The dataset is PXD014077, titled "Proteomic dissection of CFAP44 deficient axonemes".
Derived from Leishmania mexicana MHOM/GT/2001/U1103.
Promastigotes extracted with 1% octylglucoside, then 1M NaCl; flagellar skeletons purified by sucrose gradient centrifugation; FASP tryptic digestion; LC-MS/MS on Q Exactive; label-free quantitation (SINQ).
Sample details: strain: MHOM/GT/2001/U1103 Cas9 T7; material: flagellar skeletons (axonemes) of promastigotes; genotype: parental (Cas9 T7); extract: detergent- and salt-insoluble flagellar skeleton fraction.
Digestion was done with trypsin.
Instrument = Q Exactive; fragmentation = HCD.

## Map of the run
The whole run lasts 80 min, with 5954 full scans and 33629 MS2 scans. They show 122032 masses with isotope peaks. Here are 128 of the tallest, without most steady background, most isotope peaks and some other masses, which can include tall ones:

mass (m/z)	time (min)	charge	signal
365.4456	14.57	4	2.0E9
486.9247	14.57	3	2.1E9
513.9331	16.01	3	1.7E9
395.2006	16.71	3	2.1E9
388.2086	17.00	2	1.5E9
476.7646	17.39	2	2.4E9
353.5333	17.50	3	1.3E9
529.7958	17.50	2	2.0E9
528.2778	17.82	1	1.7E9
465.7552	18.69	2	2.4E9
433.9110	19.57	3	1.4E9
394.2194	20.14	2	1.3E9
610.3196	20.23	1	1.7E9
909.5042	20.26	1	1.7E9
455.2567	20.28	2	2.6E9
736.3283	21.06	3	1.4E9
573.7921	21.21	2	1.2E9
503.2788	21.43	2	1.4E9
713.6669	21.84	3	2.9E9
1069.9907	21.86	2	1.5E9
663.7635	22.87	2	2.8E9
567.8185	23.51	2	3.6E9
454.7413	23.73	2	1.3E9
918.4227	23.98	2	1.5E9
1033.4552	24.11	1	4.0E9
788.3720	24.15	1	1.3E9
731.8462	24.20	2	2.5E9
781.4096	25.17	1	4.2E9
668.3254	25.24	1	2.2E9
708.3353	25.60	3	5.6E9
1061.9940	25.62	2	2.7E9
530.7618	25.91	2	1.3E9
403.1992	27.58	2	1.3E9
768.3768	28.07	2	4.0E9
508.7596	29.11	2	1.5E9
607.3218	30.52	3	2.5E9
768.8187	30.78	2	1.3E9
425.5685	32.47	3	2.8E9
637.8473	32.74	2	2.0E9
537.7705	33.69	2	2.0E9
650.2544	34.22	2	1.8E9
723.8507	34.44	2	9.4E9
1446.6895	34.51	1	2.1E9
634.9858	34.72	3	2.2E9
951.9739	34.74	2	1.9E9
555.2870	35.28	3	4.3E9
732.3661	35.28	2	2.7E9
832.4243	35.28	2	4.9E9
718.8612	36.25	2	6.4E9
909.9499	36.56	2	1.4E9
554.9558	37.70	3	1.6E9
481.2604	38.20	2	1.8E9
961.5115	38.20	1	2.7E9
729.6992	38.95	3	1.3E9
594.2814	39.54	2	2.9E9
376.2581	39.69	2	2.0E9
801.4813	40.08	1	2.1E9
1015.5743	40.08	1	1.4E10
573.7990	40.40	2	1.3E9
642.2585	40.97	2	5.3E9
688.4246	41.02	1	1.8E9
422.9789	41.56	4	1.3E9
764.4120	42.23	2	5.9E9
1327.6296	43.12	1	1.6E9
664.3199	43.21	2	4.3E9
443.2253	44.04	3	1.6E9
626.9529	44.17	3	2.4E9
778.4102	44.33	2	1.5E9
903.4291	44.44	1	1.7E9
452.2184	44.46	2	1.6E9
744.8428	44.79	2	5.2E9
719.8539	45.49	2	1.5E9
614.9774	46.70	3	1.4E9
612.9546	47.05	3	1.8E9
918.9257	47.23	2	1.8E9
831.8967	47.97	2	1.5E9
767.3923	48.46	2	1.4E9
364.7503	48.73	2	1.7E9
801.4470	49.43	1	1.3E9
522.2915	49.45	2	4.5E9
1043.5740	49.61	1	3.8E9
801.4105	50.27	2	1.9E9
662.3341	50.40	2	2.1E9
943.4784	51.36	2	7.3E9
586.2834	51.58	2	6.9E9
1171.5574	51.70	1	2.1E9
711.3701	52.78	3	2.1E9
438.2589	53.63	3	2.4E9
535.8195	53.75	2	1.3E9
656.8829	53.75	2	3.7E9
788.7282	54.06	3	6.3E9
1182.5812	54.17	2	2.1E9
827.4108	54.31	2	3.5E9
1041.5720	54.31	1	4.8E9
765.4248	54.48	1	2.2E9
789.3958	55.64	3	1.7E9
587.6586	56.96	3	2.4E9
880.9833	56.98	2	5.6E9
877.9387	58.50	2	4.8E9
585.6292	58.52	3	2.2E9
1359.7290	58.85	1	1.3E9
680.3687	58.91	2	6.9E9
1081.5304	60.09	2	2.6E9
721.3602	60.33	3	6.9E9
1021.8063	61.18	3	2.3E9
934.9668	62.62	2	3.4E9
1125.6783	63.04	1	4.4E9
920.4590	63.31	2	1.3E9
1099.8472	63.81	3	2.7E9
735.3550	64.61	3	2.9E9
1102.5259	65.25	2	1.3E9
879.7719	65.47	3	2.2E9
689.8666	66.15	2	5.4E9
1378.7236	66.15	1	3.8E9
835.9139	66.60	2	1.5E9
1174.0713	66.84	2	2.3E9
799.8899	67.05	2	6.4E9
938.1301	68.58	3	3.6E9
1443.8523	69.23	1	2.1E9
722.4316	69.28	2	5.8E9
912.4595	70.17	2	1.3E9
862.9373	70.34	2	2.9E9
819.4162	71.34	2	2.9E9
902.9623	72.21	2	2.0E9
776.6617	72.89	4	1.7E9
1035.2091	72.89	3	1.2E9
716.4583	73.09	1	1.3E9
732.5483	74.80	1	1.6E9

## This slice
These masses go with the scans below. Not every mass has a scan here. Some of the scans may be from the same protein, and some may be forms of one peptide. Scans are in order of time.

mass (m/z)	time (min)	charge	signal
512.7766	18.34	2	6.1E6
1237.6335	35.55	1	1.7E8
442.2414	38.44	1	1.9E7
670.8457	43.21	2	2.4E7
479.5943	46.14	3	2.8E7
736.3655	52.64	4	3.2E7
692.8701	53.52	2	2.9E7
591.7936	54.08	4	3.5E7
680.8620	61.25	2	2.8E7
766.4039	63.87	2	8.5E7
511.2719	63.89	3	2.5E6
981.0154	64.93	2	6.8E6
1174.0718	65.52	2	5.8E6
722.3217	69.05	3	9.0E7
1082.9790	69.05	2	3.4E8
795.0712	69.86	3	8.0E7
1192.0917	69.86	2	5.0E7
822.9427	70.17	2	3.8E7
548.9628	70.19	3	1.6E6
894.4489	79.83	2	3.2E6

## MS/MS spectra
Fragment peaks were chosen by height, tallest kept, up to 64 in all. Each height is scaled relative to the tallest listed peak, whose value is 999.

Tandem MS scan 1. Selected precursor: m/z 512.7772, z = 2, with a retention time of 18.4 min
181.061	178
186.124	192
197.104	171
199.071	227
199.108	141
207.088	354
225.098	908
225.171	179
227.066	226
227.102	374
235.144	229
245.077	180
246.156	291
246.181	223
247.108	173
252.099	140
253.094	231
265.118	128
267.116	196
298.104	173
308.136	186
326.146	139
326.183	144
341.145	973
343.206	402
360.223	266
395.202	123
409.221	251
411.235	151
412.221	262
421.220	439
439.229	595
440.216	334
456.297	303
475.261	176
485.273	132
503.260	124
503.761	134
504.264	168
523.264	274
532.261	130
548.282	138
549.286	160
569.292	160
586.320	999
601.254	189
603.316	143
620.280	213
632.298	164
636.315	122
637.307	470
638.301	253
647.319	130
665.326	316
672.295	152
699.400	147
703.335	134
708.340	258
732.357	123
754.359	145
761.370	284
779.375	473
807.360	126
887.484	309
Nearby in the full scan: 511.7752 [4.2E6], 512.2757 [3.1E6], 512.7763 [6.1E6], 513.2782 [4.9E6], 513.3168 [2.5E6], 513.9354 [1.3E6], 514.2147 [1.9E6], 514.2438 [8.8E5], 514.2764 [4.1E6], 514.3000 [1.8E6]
Assigned peaks: y2 +VK (246.181), y3 +N (360.223), y5 +PE (586.320), y6 +L (699.400), y8 +ST (887.484), b2 +HS (225.098), b3 +T (326.146), b4 +L (439.229), b6 +PE (665.326), b7 +N (779.375), y5-NH3 (569.292), b2-H2O (207.088), b3-H2O (308.136), b4-H2O (421.220), b6-H2O (647.319), a2 (197.104), a4 (411.235), precursor-NH3^2 (504.264), internal PEN (341.145), internal PENV (440.216)
Leading candidate: HSTLPENVK
Confidence in the match: 0.99
Not ruled out: none found
Source protein: 26S proteasome non-ATPase regulatory subunit 5 (LMXM_21_1670, E9AVG2)

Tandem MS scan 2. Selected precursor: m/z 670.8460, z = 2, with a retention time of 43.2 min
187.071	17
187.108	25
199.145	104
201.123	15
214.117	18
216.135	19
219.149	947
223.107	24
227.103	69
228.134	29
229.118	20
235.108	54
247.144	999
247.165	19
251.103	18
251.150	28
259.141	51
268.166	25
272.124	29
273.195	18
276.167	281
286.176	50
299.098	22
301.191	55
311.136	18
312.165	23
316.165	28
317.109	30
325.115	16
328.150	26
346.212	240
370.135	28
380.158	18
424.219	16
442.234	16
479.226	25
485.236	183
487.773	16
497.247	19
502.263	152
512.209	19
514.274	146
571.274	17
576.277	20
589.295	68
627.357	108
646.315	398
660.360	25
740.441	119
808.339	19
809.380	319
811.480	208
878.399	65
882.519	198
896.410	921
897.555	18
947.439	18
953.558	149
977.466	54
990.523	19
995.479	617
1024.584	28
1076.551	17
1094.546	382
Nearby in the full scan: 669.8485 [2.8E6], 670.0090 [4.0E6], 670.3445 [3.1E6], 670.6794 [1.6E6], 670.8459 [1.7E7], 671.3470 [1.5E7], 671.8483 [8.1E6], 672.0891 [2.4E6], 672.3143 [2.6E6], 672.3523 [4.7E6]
Assigned peaks: y2 +TR (276.167), y4 +PE (502.263), y5 +S (589.295), y6 +G (646.315), y7 +Y (809.380), y8 +S (896.410), y9 +V (995.479), y10 +V (1094.546), b2 +FV (247.144), b3 +V (346.212), y2-NH3 (259.141), y4-NH3 (485.236), y8-H2O (878.399), y9-H2O (977.466), a2 (219.149), internal VS (187.108), internal VV (199.145), internal SY-CO (223.107), internal PE (227.103), internal SY (251.103), internal VVS-H2O (268.166), internal VVS (286.176), internal PET (328.150)
Leading candidate: FVVVSYGSPETR
Confidence in the match: 0.99
Not ruled out: none found
Source protein: Methyltransferase domain-containing protein (LMXM_05_1100, E9AKL7)

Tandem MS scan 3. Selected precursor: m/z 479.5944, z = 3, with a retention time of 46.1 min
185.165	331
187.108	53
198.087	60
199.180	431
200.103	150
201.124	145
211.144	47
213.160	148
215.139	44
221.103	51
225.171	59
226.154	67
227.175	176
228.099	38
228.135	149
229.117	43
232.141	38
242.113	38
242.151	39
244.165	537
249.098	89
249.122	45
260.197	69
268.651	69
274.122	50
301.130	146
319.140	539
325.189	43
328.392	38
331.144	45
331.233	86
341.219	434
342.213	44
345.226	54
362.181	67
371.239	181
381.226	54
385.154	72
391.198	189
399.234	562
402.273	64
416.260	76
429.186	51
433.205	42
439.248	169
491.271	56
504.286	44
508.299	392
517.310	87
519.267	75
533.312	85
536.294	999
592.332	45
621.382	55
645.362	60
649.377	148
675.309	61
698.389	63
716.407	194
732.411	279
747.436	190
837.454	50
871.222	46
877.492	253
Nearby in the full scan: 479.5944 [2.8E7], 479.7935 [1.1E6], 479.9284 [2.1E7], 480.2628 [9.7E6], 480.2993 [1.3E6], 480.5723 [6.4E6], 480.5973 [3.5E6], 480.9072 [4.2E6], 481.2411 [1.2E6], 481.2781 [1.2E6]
Assigned peaks: y2 +HY (319.140), y5 +DLQ (675.309), b3 +RLE (399.234), b4 +H (536.294), b4^2 (268.651), b5 +L (649.377), b5^2 (325.189), b7 +LD (877.492), b7^2 (439.248), y2-H2O (301.130), y3-H2O (429.186), b3-H2O (381.226), b4-NH3 (519.267), a3 (371.239), a4 (508.299), a5 (621.382)
Leading candidate: RLEHLLDLQHY
Confidence in the match: 0.99
Not ruled out: none found
Source protein: DUF6787 domain-containing protein (LMXM_19_0490, E9AS01)

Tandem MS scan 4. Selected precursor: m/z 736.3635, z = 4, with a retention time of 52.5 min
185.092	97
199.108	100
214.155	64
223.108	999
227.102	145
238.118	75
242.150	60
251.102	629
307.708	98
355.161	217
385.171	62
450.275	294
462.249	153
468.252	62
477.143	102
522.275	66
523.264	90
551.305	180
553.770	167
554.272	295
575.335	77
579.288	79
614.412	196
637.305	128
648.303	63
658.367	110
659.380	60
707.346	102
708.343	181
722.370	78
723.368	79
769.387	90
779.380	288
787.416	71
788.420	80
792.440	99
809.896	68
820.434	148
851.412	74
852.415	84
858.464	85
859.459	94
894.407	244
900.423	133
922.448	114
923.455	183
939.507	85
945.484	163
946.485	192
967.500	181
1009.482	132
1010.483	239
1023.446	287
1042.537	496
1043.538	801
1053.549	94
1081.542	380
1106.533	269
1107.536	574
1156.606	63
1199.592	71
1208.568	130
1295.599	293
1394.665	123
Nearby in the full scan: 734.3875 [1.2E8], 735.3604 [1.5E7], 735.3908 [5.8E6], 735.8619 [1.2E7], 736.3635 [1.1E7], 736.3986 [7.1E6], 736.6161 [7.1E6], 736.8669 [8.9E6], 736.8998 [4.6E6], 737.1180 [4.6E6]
Assigned peaks: y4 (523.264), y5 +N (637.305), y6 +A (708.343), y7 +A (779.380), y8 +D (894.407), y9 +E (1023.446), y11 +GK (1208.568), y12 +S (1295.599), y12^2 (648.303), y13 +V (1394.665), b5 (579.288), b6 +Q (707.346), b7 +L (820.434), b8 +F (967.500), b9 +N (1081.542), b21^3 (769.387), b25^3 (923.455), y15-NH3^2 (809.896), y17-H2O^2 (922.448), a7 (792.440), a8 (939.507), a9 (1053.549), internal PEQ (355.161)
Leading candidate: TGTYRQLFNPEQLVSGKEDAANNYAR
Confidence in the match: 0.99
Not ruled out: none found
Source protein: Tubulin alpha chain (LMXM_13_0280, E9AP62)

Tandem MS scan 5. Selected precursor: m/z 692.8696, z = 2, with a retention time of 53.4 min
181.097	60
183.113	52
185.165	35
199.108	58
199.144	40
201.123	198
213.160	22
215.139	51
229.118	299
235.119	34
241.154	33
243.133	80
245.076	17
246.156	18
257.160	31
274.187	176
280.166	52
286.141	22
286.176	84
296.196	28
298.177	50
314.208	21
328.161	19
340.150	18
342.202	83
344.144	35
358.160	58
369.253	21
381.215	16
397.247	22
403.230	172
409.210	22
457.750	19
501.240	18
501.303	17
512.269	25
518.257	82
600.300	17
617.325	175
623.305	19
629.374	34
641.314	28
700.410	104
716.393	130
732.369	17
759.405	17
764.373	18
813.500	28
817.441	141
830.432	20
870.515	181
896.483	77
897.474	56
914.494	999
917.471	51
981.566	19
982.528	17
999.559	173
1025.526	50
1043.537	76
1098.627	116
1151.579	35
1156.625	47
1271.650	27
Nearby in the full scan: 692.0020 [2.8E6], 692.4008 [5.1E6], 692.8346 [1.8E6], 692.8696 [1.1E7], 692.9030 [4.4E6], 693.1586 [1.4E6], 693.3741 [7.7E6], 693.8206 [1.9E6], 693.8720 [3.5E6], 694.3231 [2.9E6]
Assigned peaks: y2 +VR (274.187), y3 +E (403.230), y4 +D (518.257), y5 +V (617.325), y6 +V (716.393), y7 +T (817.441), y8 +P (914.494), y8^2 (457.750), y9 +E (1043.537), y10 +L (1156.625), y11 +D (1271.650), b2 +LD (229.118), b3 +L (342.202), y2-NH3 (257.160), y5-NH3 (600.300), y8-H2O (896.483), y8-NH3 (897.474), y9-H2O (1025.526), a2 (201.123), a3 (314.208), internal PT-H2O (181.097), internal PT (199.108), internal VV (199.144), internal LE-CO (215.139), internal LE (243.133), internal DE (245.076), internal PTV-H2O (280.166), internal PTV (298.177), internal DLE-H2O (340.150), internal VDE (344.144), internal DLE (358.160), internal PTVV (397.247), internal PTVVD (512.269), internal PTVVDE (641.314)
Leading candidate: LDLEPTVVDEVR
Confidence in the match: 0.99
Not ruled out: none found
Source protein: Tubulin alpha chain (LMXM_13_0280, E9AP62)

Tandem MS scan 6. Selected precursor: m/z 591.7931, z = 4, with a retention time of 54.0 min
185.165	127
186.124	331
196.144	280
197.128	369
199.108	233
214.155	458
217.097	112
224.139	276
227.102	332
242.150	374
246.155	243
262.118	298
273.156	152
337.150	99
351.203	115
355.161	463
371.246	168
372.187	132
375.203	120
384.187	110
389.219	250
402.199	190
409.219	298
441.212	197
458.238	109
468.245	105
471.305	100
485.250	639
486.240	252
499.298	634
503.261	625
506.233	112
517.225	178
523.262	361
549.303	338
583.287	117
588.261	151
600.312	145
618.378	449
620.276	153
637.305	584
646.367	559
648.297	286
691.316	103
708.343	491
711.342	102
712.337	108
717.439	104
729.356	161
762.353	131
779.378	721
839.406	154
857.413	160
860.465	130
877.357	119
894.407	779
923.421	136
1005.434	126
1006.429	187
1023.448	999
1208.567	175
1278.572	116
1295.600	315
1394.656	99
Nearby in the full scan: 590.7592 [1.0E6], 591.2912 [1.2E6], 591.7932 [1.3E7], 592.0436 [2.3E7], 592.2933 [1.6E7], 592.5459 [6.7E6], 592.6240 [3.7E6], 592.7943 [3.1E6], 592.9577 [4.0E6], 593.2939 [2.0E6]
Compared with scan 4, this peptide measures about 578.28 Da lighter. Recurring here: that scan's y6, y7, y8, y9, y11, y12, y12^2 and y13. Moved by the same mass: that scan's b7 to 242.150 (b2 here), b8 to 389.219 (b3 here), b9 to 503.261 (b4 here).
Assigned peaks: y2 +AR (246.155), y3 +Y (409.219), y4 +N (523.262), y5 +N (637.305), y6 +A (708.343), y7 +A (779.378), y8 +D (894.407), y9 +E (1023.448), y11 +GK (1208.567), y12 +S (1295.600), y12^2 (648.297), y13 +V (1394.656), b2 +QL (242.150), b3 +F (389.219), b4 +N (503.261), b5 +P (600.312), b6 +E (729.356), b7 +Q (857.413), y4-NH3 (506.233), y5-NH3 (620.276), y6-NH3 (691.316), y7-NH3 (762.353), y9-H2O (1005.434), y9-NH3 (1006.429), y12-NH3 (1278.572), b2-H2O (224.139), b3-NH3 (372.187), b4-H2O (485.250), b4-NH3 (486.240), b5-NH3 (583.287), b6-H2O (711.342), b6-NH3 (712.337), b7-H2O (839.406), a2 (214.155), internal GK (186.124), internal PE-CO (199.108), internal PE (227.102), internal FN (262.118), internal SGK (273.156), internal PEQ-H2O (337.150), internal PEQ (355.161), internal LFN (375.203), internal SGKE (402.199), internal PEQL (468.245)
Leading candidate: QLFNPEQLVSGKEDAANNYAR
Confidence in the match: 0.99
Not ruled out: none found
Source protein: Tubulin alpha chain (LMXM_13_0280, E9AP62)

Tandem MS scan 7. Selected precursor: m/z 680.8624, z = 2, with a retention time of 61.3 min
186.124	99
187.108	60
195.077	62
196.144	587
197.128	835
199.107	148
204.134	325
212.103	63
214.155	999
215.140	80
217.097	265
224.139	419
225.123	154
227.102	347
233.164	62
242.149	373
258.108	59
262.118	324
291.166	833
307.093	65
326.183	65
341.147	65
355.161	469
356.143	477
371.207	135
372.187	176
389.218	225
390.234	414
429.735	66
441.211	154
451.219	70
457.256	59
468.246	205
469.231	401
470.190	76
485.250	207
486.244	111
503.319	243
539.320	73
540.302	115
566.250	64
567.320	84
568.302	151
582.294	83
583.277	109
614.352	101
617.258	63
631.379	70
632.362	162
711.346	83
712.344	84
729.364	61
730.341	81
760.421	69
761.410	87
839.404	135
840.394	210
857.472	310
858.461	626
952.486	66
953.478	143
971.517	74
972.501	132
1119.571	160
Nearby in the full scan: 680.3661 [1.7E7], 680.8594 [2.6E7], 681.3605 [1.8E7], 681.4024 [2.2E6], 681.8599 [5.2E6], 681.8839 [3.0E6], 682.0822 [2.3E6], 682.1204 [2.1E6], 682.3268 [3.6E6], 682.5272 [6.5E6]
Relative to scan 6, the neutral mass is about 1003.43 Da lighter. Recurring here: scan 6's b2, b3 and b6.
Assigned peaks: y2 +GK (204.134), y3 +S (291.166), y4 +V (390.234), y5 +L (503.319), y6 +Q[Deamidated] (632.362), y7 +E (761.410), y8 +P (858.461), y8^2 (429.735), y9 +N (972.501), y10 +F (1119.571), b2 +QL (242.149), b3 +F (389.218), b6 +NPE (729.364), y2-H2O (186.124), y2-NH3 (187.108), y6-H2O (614.352), b2-H2O (224.139), b2-NH3 (225.123), b3-H2O (371.207), b3-NH3 (372.187), b4-H2O (485.250), b6-H2O (711.346), b7-H2O (840.394), b8-H2O (953.478), a2 (214.155), internal PE-CO (199.107), internal NP (212.103), internal PE (227.102), internal FN (262.118), internal NPE (341.147), internal PEQ[Deamidated] (356.143), internal PEQ[Deamidated]L (469.231), internal NPEQ[Deamidated] (470.190), internal PEQ[Deamidated]LV (568.302)
Leading candidate: QLFNPEQ[Deamidated]LVSGK
Confidence in the match: 0.90
Not ruled out: QLFNPEQLVSGK isolated at M+1 (0.05)
A deamidated peptide is hard to tell from a heavier isotope of the unmodified one.
Source protein: Tubulin alpha chain (LMXM_13_0280, E9AP62)

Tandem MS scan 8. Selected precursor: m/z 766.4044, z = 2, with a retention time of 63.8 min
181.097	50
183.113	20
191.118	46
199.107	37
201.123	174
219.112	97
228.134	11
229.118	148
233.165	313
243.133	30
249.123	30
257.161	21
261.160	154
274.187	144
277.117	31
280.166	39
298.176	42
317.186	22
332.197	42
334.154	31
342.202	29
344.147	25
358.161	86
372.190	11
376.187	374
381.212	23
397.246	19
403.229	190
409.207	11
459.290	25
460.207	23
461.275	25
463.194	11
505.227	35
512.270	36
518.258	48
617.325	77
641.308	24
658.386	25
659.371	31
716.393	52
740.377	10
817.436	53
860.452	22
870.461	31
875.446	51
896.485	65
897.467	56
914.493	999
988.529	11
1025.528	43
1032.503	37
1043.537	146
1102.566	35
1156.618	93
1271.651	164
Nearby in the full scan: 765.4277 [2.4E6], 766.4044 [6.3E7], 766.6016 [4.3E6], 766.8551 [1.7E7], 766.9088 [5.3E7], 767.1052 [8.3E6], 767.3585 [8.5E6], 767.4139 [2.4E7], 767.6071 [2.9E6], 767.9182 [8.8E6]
Relative to scan 5, the neutral mass is about 147.07 Da heavier. The peaks in common include that scan's y4, y5, y6, y7, y8, y9, y10 and y11. Moved by the same mass: scan 5's b2 to 376.187 (b3 here).
Assigned peaks: y2 +VR (274.187), y3 +E (403.229), y4 +D (518.258), y5 +V (617.325), y6 +V (716.393), y7 +T (817.436), y8 +P (914.493), y9 +E (1043.537), y10 +L (1156.618), y11 +D (1271.651), b2 +FL (261.160), b3 +D (376.187), y2-NH3 (257.161), y8-H2O (896.485), y9-H2O (1025.528), b8-H2O (897.467), a2 (233.165), internal PT-H2O (181.097), internal TV-H2O (183.113), internal PT (199.107), internal TV (201.123), internal LD (229.118), internal LE (243.133), internal PTV-H2O (280.166), internal PTV (298.176), internal LDL (342.202), internal VDE (344.147), internal DLE (358.161), internal PTVV (397.246), internal PTVVD (512.270)
Leading candidate: FLDLEPTVVDEVR
Confidence in the match: 0.99
Not ruled out: none found
Source protein: Tubulin alpha chain (LMXM_13_0280, E9AP62)

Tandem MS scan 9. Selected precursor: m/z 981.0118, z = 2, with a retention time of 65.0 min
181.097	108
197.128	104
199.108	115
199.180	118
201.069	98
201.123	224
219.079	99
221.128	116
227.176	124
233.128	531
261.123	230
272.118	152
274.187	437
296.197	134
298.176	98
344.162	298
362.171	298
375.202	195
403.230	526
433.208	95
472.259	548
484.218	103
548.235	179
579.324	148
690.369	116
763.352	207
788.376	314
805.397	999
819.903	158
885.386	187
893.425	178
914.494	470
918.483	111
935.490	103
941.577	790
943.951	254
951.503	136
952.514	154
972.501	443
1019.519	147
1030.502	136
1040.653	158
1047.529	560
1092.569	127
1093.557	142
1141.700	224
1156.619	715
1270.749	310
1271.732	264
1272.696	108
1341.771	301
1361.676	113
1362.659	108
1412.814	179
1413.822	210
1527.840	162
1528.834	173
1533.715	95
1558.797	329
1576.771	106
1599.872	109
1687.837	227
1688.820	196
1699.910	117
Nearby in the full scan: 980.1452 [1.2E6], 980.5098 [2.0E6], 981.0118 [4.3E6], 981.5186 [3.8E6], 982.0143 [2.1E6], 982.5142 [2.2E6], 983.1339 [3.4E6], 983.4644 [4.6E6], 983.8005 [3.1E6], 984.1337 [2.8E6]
Relative to scan 8, this peptide measures about 429.21 Da heavier. Recurring here: that scan's y2, y3, y8 and y10. Moved by the same mass: that scan's b2 to 690.369 (b5 here), b3 to 805.397 (b6 here).
Assigned peaks: y2 +VR (274.187), y3 +E (403.230), y8 (914.494), y10 +LE (1156.619), b5 (690.369), b6 +D (805.397), b7 +L (918.483), b8 +E (1047.529), b13 (1558.797), b14 +E (1687.837), b6-NH3 (788.376), b8-NH3 (1030.502), precursor-NH3^2 (972.501), internal PTV (298.176)
Leading candidate: RC[Carbamidomethyl]IFLDLEPTVVDEVR
Confidence in the match: 0.90
Not ruled out: none found
Source protein: Tubulin alpha chain (LMXM_13_0280, E9AP62)

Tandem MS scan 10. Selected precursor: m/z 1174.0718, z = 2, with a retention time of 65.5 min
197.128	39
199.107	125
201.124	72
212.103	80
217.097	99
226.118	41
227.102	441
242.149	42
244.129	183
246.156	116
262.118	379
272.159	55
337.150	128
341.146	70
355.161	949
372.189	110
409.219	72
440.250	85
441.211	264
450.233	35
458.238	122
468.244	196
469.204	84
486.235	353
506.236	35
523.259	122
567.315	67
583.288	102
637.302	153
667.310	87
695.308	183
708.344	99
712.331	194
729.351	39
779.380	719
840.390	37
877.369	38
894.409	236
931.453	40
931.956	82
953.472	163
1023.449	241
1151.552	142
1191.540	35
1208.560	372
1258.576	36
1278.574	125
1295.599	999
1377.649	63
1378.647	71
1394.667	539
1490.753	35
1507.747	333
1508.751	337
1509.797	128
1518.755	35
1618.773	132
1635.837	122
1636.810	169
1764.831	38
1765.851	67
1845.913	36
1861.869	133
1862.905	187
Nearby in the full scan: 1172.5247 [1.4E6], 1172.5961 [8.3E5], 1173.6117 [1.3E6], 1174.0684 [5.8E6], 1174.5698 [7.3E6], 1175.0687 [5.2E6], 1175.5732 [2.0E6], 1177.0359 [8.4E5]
Against scan 6, this peptide measures about 17.01 Da lighter. Shared peaks include that scan's y5, y6, y7, y8, y9, y11, y12 and y13. Shifted by that mass: scan 6's b4 to 486.235, b5 to 583.288, b6 to 712.331, b7 to 840.390.
Assigned peaks: y2 +AR (246.156), y3 +Y (409.219), y4 +N (523.259), y5 +N (637.302), y6 +A (708.344), y7 +A (779.380), y8 +D (894.409), y9 +E (1023.449), y10 +K (1151.552), y11 +G (1208.560), y12 +S (1295.599), y13 +V (1394.667), y14 +L (1507.747), y16 +EQ (1764.831), y17^2 +P (931.453), b3 +[Gln->pyro-Glu]-QLF (372.189), b4 +N (486.235), b5 +P (583.288), b6 +E (712.331), b7 +Q (840.390), b8 +L (953.472), y4-NH3 (506.236), y8-NH3 (877.369), y11-NH3 (1191.540), y12-NH3 (1278.574), y13-NH3 (1377.649), y15-NH3 (1618.773), b3-NH3 (355.161), b4-NH3 (469.204), b6-NH3 (695.308), a2 (197.128), a4 (458.238), internal PE-CO (199.107), internal NP (212.103), internal VSG-H2O (226.118), internal PE (227.102), internal QL (242.149), internal VSG (244.129), internal FN (262.118), internal NPE (341.146), internal PEQL (468.244), internal PEQLV (567.315), y17^2 13C (931.956), y13-NH3 13C (1378.647), y14 13C (1508.751)
Leading candidate: [Gln->pyro-Glu]-QLFNPEQLVSGKEDAANNYAR
Confidence in the match: 0.99
Not ruled out: none found
Source protein: Tubulin alpha chain (LMXM_13_0280, E9AP62)

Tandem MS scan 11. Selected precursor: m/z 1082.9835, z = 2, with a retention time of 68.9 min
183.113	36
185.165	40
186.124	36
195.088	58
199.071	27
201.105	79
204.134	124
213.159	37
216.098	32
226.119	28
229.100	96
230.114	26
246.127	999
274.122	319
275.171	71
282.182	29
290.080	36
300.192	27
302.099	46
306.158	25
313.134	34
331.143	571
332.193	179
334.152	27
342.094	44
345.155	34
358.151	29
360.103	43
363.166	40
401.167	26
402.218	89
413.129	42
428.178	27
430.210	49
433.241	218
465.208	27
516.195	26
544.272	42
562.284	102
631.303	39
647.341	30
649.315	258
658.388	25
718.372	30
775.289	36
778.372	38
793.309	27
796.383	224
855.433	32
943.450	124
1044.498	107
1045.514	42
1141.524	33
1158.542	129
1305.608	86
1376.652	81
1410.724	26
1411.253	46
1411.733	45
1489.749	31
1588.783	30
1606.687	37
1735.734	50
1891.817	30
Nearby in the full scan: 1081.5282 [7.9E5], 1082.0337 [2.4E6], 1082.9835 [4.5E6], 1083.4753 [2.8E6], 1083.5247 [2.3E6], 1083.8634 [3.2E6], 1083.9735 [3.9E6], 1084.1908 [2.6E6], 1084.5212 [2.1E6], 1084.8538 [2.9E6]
Assigned peaks: y2 +GK (204.134), y3 +A (275.171), y4 +G (332.193), y5 +T (433.241), y6 +E (562.284), y7 +S (649.315), y8 +F (796.383), y9 +F (943.450), y10 +T (1044.498), y11 +N (1158.542), y12 +F (1305.608), y13 +A (1376.652), y15 +DD (1606.687), y16 +E (1735.734), y18 +GV (1891.817), b2 +C[Carbamidomethyl]I (274.122), b3 +G (331.143), b4 +V (430.210), y2-H2O (186.124), y6-H2O (544.272), y7-H2O (631.303), y8-H2O (778.372), y11-NH3 (1141.524), b3-H2O (313.134), a2 (246.127), a4 (402.218), internal NT (216.098), internal TGA (230.114), internal DDA (302.099), internal EDD-H2O (342.094), internal FNT-H2O (345.155), internal EDD (360.103), internal FNT (363.166), internal GVED (401.167)
Leading candidate: C[Carbamidomethyl]IGVEDDAFNTFFSETGAGK
Confidence in the match: 0.99
Not ruled out: none found
Source protein: Tubulin alpha chain (LMXM_13_0280, E9AP62)

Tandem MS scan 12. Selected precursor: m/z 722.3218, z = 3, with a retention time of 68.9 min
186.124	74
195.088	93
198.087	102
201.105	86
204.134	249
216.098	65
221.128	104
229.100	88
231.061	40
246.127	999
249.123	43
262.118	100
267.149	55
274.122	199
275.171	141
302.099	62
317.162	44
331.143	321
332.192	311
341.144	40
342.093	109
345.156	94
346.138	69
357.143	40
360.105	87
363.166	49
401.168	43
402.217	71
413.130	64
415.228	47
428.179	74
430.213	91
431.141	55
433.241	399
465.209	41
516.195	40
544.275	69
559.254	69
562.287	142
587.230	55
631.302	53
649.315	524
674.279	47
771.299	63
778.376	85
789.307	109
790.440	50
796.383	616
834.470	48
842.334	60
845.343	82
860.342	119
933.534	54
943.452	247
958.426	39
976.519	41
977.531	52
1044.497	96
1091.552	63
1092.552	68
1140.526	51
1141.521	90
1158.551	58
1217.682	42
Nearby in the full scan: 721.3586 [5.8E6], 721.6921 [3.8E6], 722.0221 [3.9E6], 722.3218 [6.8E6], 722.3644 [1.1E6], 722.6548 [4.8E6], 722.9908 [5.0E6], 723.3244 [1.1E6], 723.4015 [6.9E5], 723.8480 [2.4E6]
The same neutral mass as scan 11, at another charge and at about the same time. The peaks in common include scan 11's y4, y5, y6, y7, y8, y9, y10 and y11.
Assigned peaks: y2 +GK (204.134), y3 +A (275.171), y4 +G (332.192), y5 +T (433.241), y6 +E (562.287), y7 +S (649.315), y8 +F (796.383), y9 +F (943.452), y10 +T (1044.497), y11 +N (1158.551), b2 +C[Carbamidomethyl]I (274.122), b3 +G (331.143), b4 +V (430.213), b5 +E (559.254), b6 +D (674.279), b7 +D (789.307), b8 +A (860.342), y2-H2O (186.124), y5-H2O (415.228), y6-H2O (544.275), y7-H2O (631.302), y8-H2O (778.376), y11-H2O (1140.526), y11-NH3 (1141.521), b7-H2O (771.299), b8-H2O (842.334), a2 (246.127), a4 (402.217), internal NT-H2O (198.087), internal NT (216.098), internal TF-CO (221.128), internal DD (231.061), internal TF (249.123), internal FN (262.118), internal DDA (302.099), internal EDD-H2O (342.093), internal FNT-H2O (345.156), internal EDD (360.105), internal FNT (363.166), internal GVED (401.168), internal EDDA (431.141)
Leading candidate: C[Carbamidomethyl]IGVEDDAFNTFFSETGAGK
Confidence in the match: 0.99
Not ruled out: none found
Source protein: Tubulin alpha chain (LMXM_13_0280, E9AP62)
Likely interfering peptide: GHYTEGAELIDSVLDVC[Carbamidomethyl]RK, charge 3, m/z 721.36; its peaks: b2 (195.088), b8 (845.343), b9 (958.426), y8 (976.519), y9 (1091.552)

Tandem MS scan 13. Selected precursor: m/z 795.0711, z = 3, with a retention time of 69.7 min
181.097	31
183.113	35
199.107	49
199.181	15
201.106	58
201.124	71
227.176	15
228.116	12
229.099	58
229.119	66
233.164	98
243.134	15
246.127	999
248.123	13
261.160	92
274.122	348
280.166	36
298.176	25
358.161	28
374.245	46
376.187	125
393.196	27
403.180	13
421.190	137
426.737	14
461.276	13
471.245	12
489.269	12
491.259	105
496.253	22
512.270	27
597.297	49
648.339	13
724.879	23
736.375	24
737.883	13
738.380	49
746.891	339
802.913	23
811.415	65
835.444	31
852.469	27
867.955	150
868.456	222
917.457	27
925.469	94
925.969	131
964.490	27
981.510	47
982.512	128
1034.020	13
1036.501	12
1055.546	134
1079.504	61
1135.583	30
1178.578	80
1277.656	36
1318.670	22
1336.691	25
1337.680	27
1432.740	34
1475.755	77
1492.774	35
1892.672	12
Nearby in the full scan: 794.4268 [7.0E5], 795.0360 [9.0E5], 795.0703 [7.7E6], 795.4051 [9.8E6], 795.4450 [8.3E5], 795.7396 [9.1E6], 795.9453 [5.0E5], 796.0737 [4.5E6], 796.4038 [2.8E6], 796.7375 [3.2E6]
Assigned peaks: y4 (496.253), y5 +T (597.297), y7 +VR (852.469), y7^2 (426.737), y8 +E (981.510), y8^2 (491.259), y13 (1492.774), y13^2 (746.891), y14^2 +E (811.415), y15^2 +L (867.955), y16^2 +D (925.469), y18^2 +FL (1055.546), b2 +C[Carbamidomethyl]I (274.122), b3 +F (421.190), y6-NH3 (736.375), y7-NH3 (835.444), y8-NH3 (964.490), y9-NH3 (1079.504), y10-NH3 (1178.578), y11-NH3 (1277.656), y13-NH3 (1475.755), y13-H2O^2 (737.883), y13-NH3^2 (738.380), b3-H2O (403.180), a2 (246.127), a3 (393.196), internal PT-H2O (181.097), internal TV-H2O (183.113), internal PT (199.107), internal TV (201.124), internal LD (229.119), internal IF-CO (233.164), internal LE (243.134), internal IF (261.160), internal PTV-H2O (280.166), internal PTV (298.176), internal DLE (358.161), internal IFL (374.245), internal FLD (376.187), internal LDLE (471.245), internal IFLD (489.269), internal PTVVD (512.270), y15^2 13C (868.456), y16^2 13C (925.969)
Leading candidate: C[Carbamidomethyl]IFLDLEPTVVDEVRTGTYR
Confidence in the match: 0.99
Not ruled out: none found
Source protein: Tubulin alpha chain (LMXM_13_0280, E9AP62)

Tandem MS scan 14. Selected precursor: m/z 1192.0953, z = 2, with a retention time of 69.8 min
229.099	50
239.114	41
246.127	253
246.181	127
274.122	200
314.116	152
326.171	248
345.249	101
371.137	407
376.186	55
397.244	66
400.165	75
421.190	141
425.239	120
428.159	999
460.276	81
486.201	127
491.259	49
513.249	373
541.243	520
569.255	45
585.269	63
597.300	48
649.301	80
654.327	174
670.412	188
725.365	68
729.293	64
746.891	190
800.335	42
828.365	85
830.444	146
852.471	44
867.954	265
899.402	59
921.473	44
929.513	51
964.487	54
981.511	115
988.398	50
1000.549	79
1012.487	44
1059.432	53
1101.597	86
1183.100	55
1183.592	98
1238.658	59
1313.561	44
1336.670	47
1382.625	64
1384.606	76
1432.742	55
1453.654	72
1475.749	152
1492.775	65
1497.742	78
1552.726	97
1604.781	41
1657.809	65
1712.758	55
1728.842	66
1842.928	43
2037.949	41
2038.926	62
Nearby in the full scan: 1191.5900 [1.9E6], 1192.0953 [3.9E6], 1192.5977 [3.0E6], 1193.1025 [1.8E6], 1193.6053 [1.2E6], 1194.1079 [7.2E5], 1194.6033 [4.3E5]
Same neutral mass as scan 13, in a different charge state and at about the same time. Recurring here: scan 13's b2, b3, y5, y7, y8, y13, y13^2 and y15^2.
Assigned peaks: y5 (597.300), y7 +VR (852.471), y8 +E (981.511), y13 (1492.775), y13^2 (746.891), y15^2 +LE (867.954), b2 +C[Carbamidomethyl]I (274.122), b3 +F (421.190), b5 +LD (649.301), y8-NH3 (964.487), y13-NH3 (1475.749), y14-NH3 (1604.781), a2 (246.127), precursor-H2O^2 (1183.100), precursor-NH3^2 (1183.592), internal FLD (376.186), internal PTVV (397.244)
Leading candidate: C[Carbamidomethyl]IFLDLEPTVVDEVRTGTYR
Confidence in the match: 0.90
Not ruled out: none found
Source protein: Tubulin alpha chain (LMXM_13_0280, E9AP62)

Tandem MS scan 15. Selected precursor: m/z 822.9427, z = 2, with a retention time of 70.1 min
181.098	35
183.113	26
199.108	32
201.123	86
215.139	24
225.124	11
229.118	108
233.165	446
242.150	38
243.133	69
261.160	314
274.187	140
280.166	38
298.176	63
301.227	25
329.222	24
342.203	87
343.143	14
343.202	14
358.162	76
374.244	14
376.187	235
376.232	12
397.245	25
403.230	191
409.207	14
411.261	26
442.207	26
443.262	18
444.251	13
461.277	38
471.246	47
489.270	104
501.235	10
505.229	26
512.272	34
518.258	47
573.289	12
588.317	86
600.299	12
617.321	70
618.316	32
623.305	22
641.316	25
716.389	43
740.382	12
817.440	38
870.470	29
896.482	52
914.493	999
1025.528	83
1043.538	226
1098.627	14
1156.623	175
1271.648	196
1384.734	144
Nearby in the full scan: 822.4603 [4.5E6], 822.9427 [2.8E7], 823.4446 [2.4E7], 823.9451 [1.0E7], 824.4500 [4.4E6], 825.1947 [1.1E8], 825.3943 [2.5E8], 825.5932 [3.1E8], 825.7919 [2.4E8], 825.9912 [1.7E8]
Against scan 8, the neutral mass is about 113.08 Da heavier. Recurring here: scan 8's y4, y5, y6, y7, y8, y9, y10 and y11. Moved by the same mass: that scan's b2 to 374.244 (b3 here), b3 to 489.270 (b4 here).
Assigned peaks: y2 +VR (274.187), y3 +E (403.230), y4 +D (518.258), y5 +V (617.321), y6 +V (716.389), y7 +T (817.440), y8 +P (914.493), y9 +E (1043.538), y10 +L (1156.623), y11 +D (1271.648), y12 +L (1384.734), b2 +IF (261.160), b3 +L (374.244), b4 +D (489.270), y4-NH3 (501.235), y5-NH3 (600.299), y8-H2O (896.482), y9-H2O (1025.528), a2 (233.165), a4 (461.277), internal PT-H2O (181.098), internal TV-H2O (183.113), internal PT (199.108), internal TV (201.123), internal LE-CO (215.139), internal LE-H2O (225.124), internal LD (229.118), internal LE (243.133), internal PTV-H2O (280.166), internal PTV (298.176), internal LDL (342.203), internal DLE (358.162), internal FLD (376.187), internal PTVV (397.245), internal LDLE (471.246), internal PTVVD (512.272), internal PTVVDE (641.316)
Leading candidate: IFLDLEPTVVDEVR
Confidence in the match: 0.99
Not ruled out: none found
Source protein: Tubulin alpha chain (LMXM_13_0280, E9AP62)

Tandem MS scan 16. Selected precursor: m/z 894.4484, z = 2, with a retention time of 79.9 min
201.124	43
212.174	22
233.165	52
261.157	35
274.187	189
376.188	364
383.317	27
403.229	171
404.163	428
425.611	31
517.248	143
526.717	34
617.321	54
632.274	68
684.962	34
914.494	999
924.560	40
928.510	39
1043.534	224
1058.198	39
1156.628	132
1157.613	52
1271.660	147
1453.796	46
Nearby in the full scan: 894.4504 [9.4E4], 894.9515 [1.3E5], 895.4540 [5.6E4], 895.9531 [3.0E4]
Relative to scan 15, the neutral mass is about 143.01 Da heavier. The peaks in common include scan 15's y2, y3, y5, y8, y9 and y10. Moved by the same mass: scan 15's b2 to 404.163 (b3 here), b3 to 517.248 (b4 here), b4 to 632.274 (b5 here).
Assigned peaks: y2 +VR (274.187), y3 +E (403.229), y5 +VD (617.321), y8 +PTV (914.494), y9 +E (1043.534), y10 +L (1156.628), b3 +C[Pyro-carbamidomethyl]IF (404.163), b4 +L (517.248), b5 +D (632.274), internal TV (201.124), internal FLD (376.188)
Leading candidate: C[Pyro-carbamidomethyl]IFLDLEPTVVDEVR
Confidence in the match: 0.70
Not ruled out: none found
Source protein: Tubulin alpha chain (LMXM_13_0280, E9AP62), if the peptide is right

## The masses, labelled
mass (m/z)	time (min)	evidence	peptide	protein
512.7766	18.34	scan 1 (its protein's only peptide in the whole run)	HSTLPENVK	26S proteasome non-ATPase regulatory subunit 5 (E9AVG2) (rests on one peptide)
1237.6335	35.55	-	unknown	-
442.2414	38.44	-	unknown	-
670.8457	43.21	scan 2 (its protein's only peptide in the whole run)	FVVVSYGSPETR	Methyltransferase domain-containing protein (E9AKL7) (rests on one peptide)
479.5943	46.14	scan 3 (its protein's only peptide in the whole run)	RLEHLLDLQHY	DUF6787 domain-containing protein (E9AS01) (rests on one peptide)
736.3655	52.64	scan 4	TGTYRQLFNPEQLVSGKEDAANNYAR	Tubulin alpha chain (E9AP62)
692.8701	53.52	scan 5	LDLEPTVVDEVR	Tubulin alpha chain (E9AP62)
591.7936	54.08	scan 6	QLFNPEQLVSGKEDAANNYAR	Tubulin alpha chain (E9AP62)
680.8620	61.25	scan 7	QLFNPEQ[Deamidated]LVSGK	Tubulin alpha chain (E9AP62)
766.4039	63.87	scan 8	FLDLEPTVVDEVR	Tubulin alpha chain (E9AP62)
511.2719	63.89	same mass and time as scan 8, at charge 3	FLDLEPTVVDEVR	Tubulin alpha chain (E9AP62)
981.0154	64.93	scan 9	RC[Carbamidomethyl]IFLDLEPTVVDEVR	Tubulin alpha chain (E9AP62)
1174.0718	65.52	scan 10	[Gln->pyro-Glu]-QLFNPEQLVSGKEDAANNYAR	Tubulin alpha chain (E9AP62)
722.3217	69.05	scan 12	C[Carbamidomethyl]IGVEDDAFNTFFSETGAGK	Tubulin alpha chain (E9AP62)
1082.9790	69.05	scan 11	C[Carbamidomethyl]IGVEDDAFNTFFSETGAGK	Tubulin alpha chain (E9AP62)
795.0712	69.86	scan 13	C[Carbamidomethyl]IFLDLEPTVVDEVRTGTYR	Tubulin alpha chain (E9AP62)
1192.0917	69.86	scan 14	C[Carbamidomethyl]IFLDLEPTVVDEVRTGTYR	Tubulin alpha chain (E9AP62)
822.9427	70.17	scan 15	IFLDLEPTVVDEVR	Tubulin alpha chain (E9AP62)
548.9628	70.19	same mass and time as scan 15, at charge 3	IFLDLEPTVVDEVR	Tubulin alpha chain (E9AP62)
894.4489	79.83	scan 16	C[Pyro-carbamidomethyl]IFLDLEPTVVDEVR (uncertain)	Tubulin alpha chain (E9AP62), if the peptide is right

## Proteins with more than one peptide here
- Scans 4, 5, 6, 7, 8, 9, 10, 11, 12, 13, 14 and 15: 9 peptides of Tubulin alpha chain (LMXM_13_0280, E9AP62). These scans cover residues 138-157 and 161-202 of its 548 residues. Scan 16 may belong here too.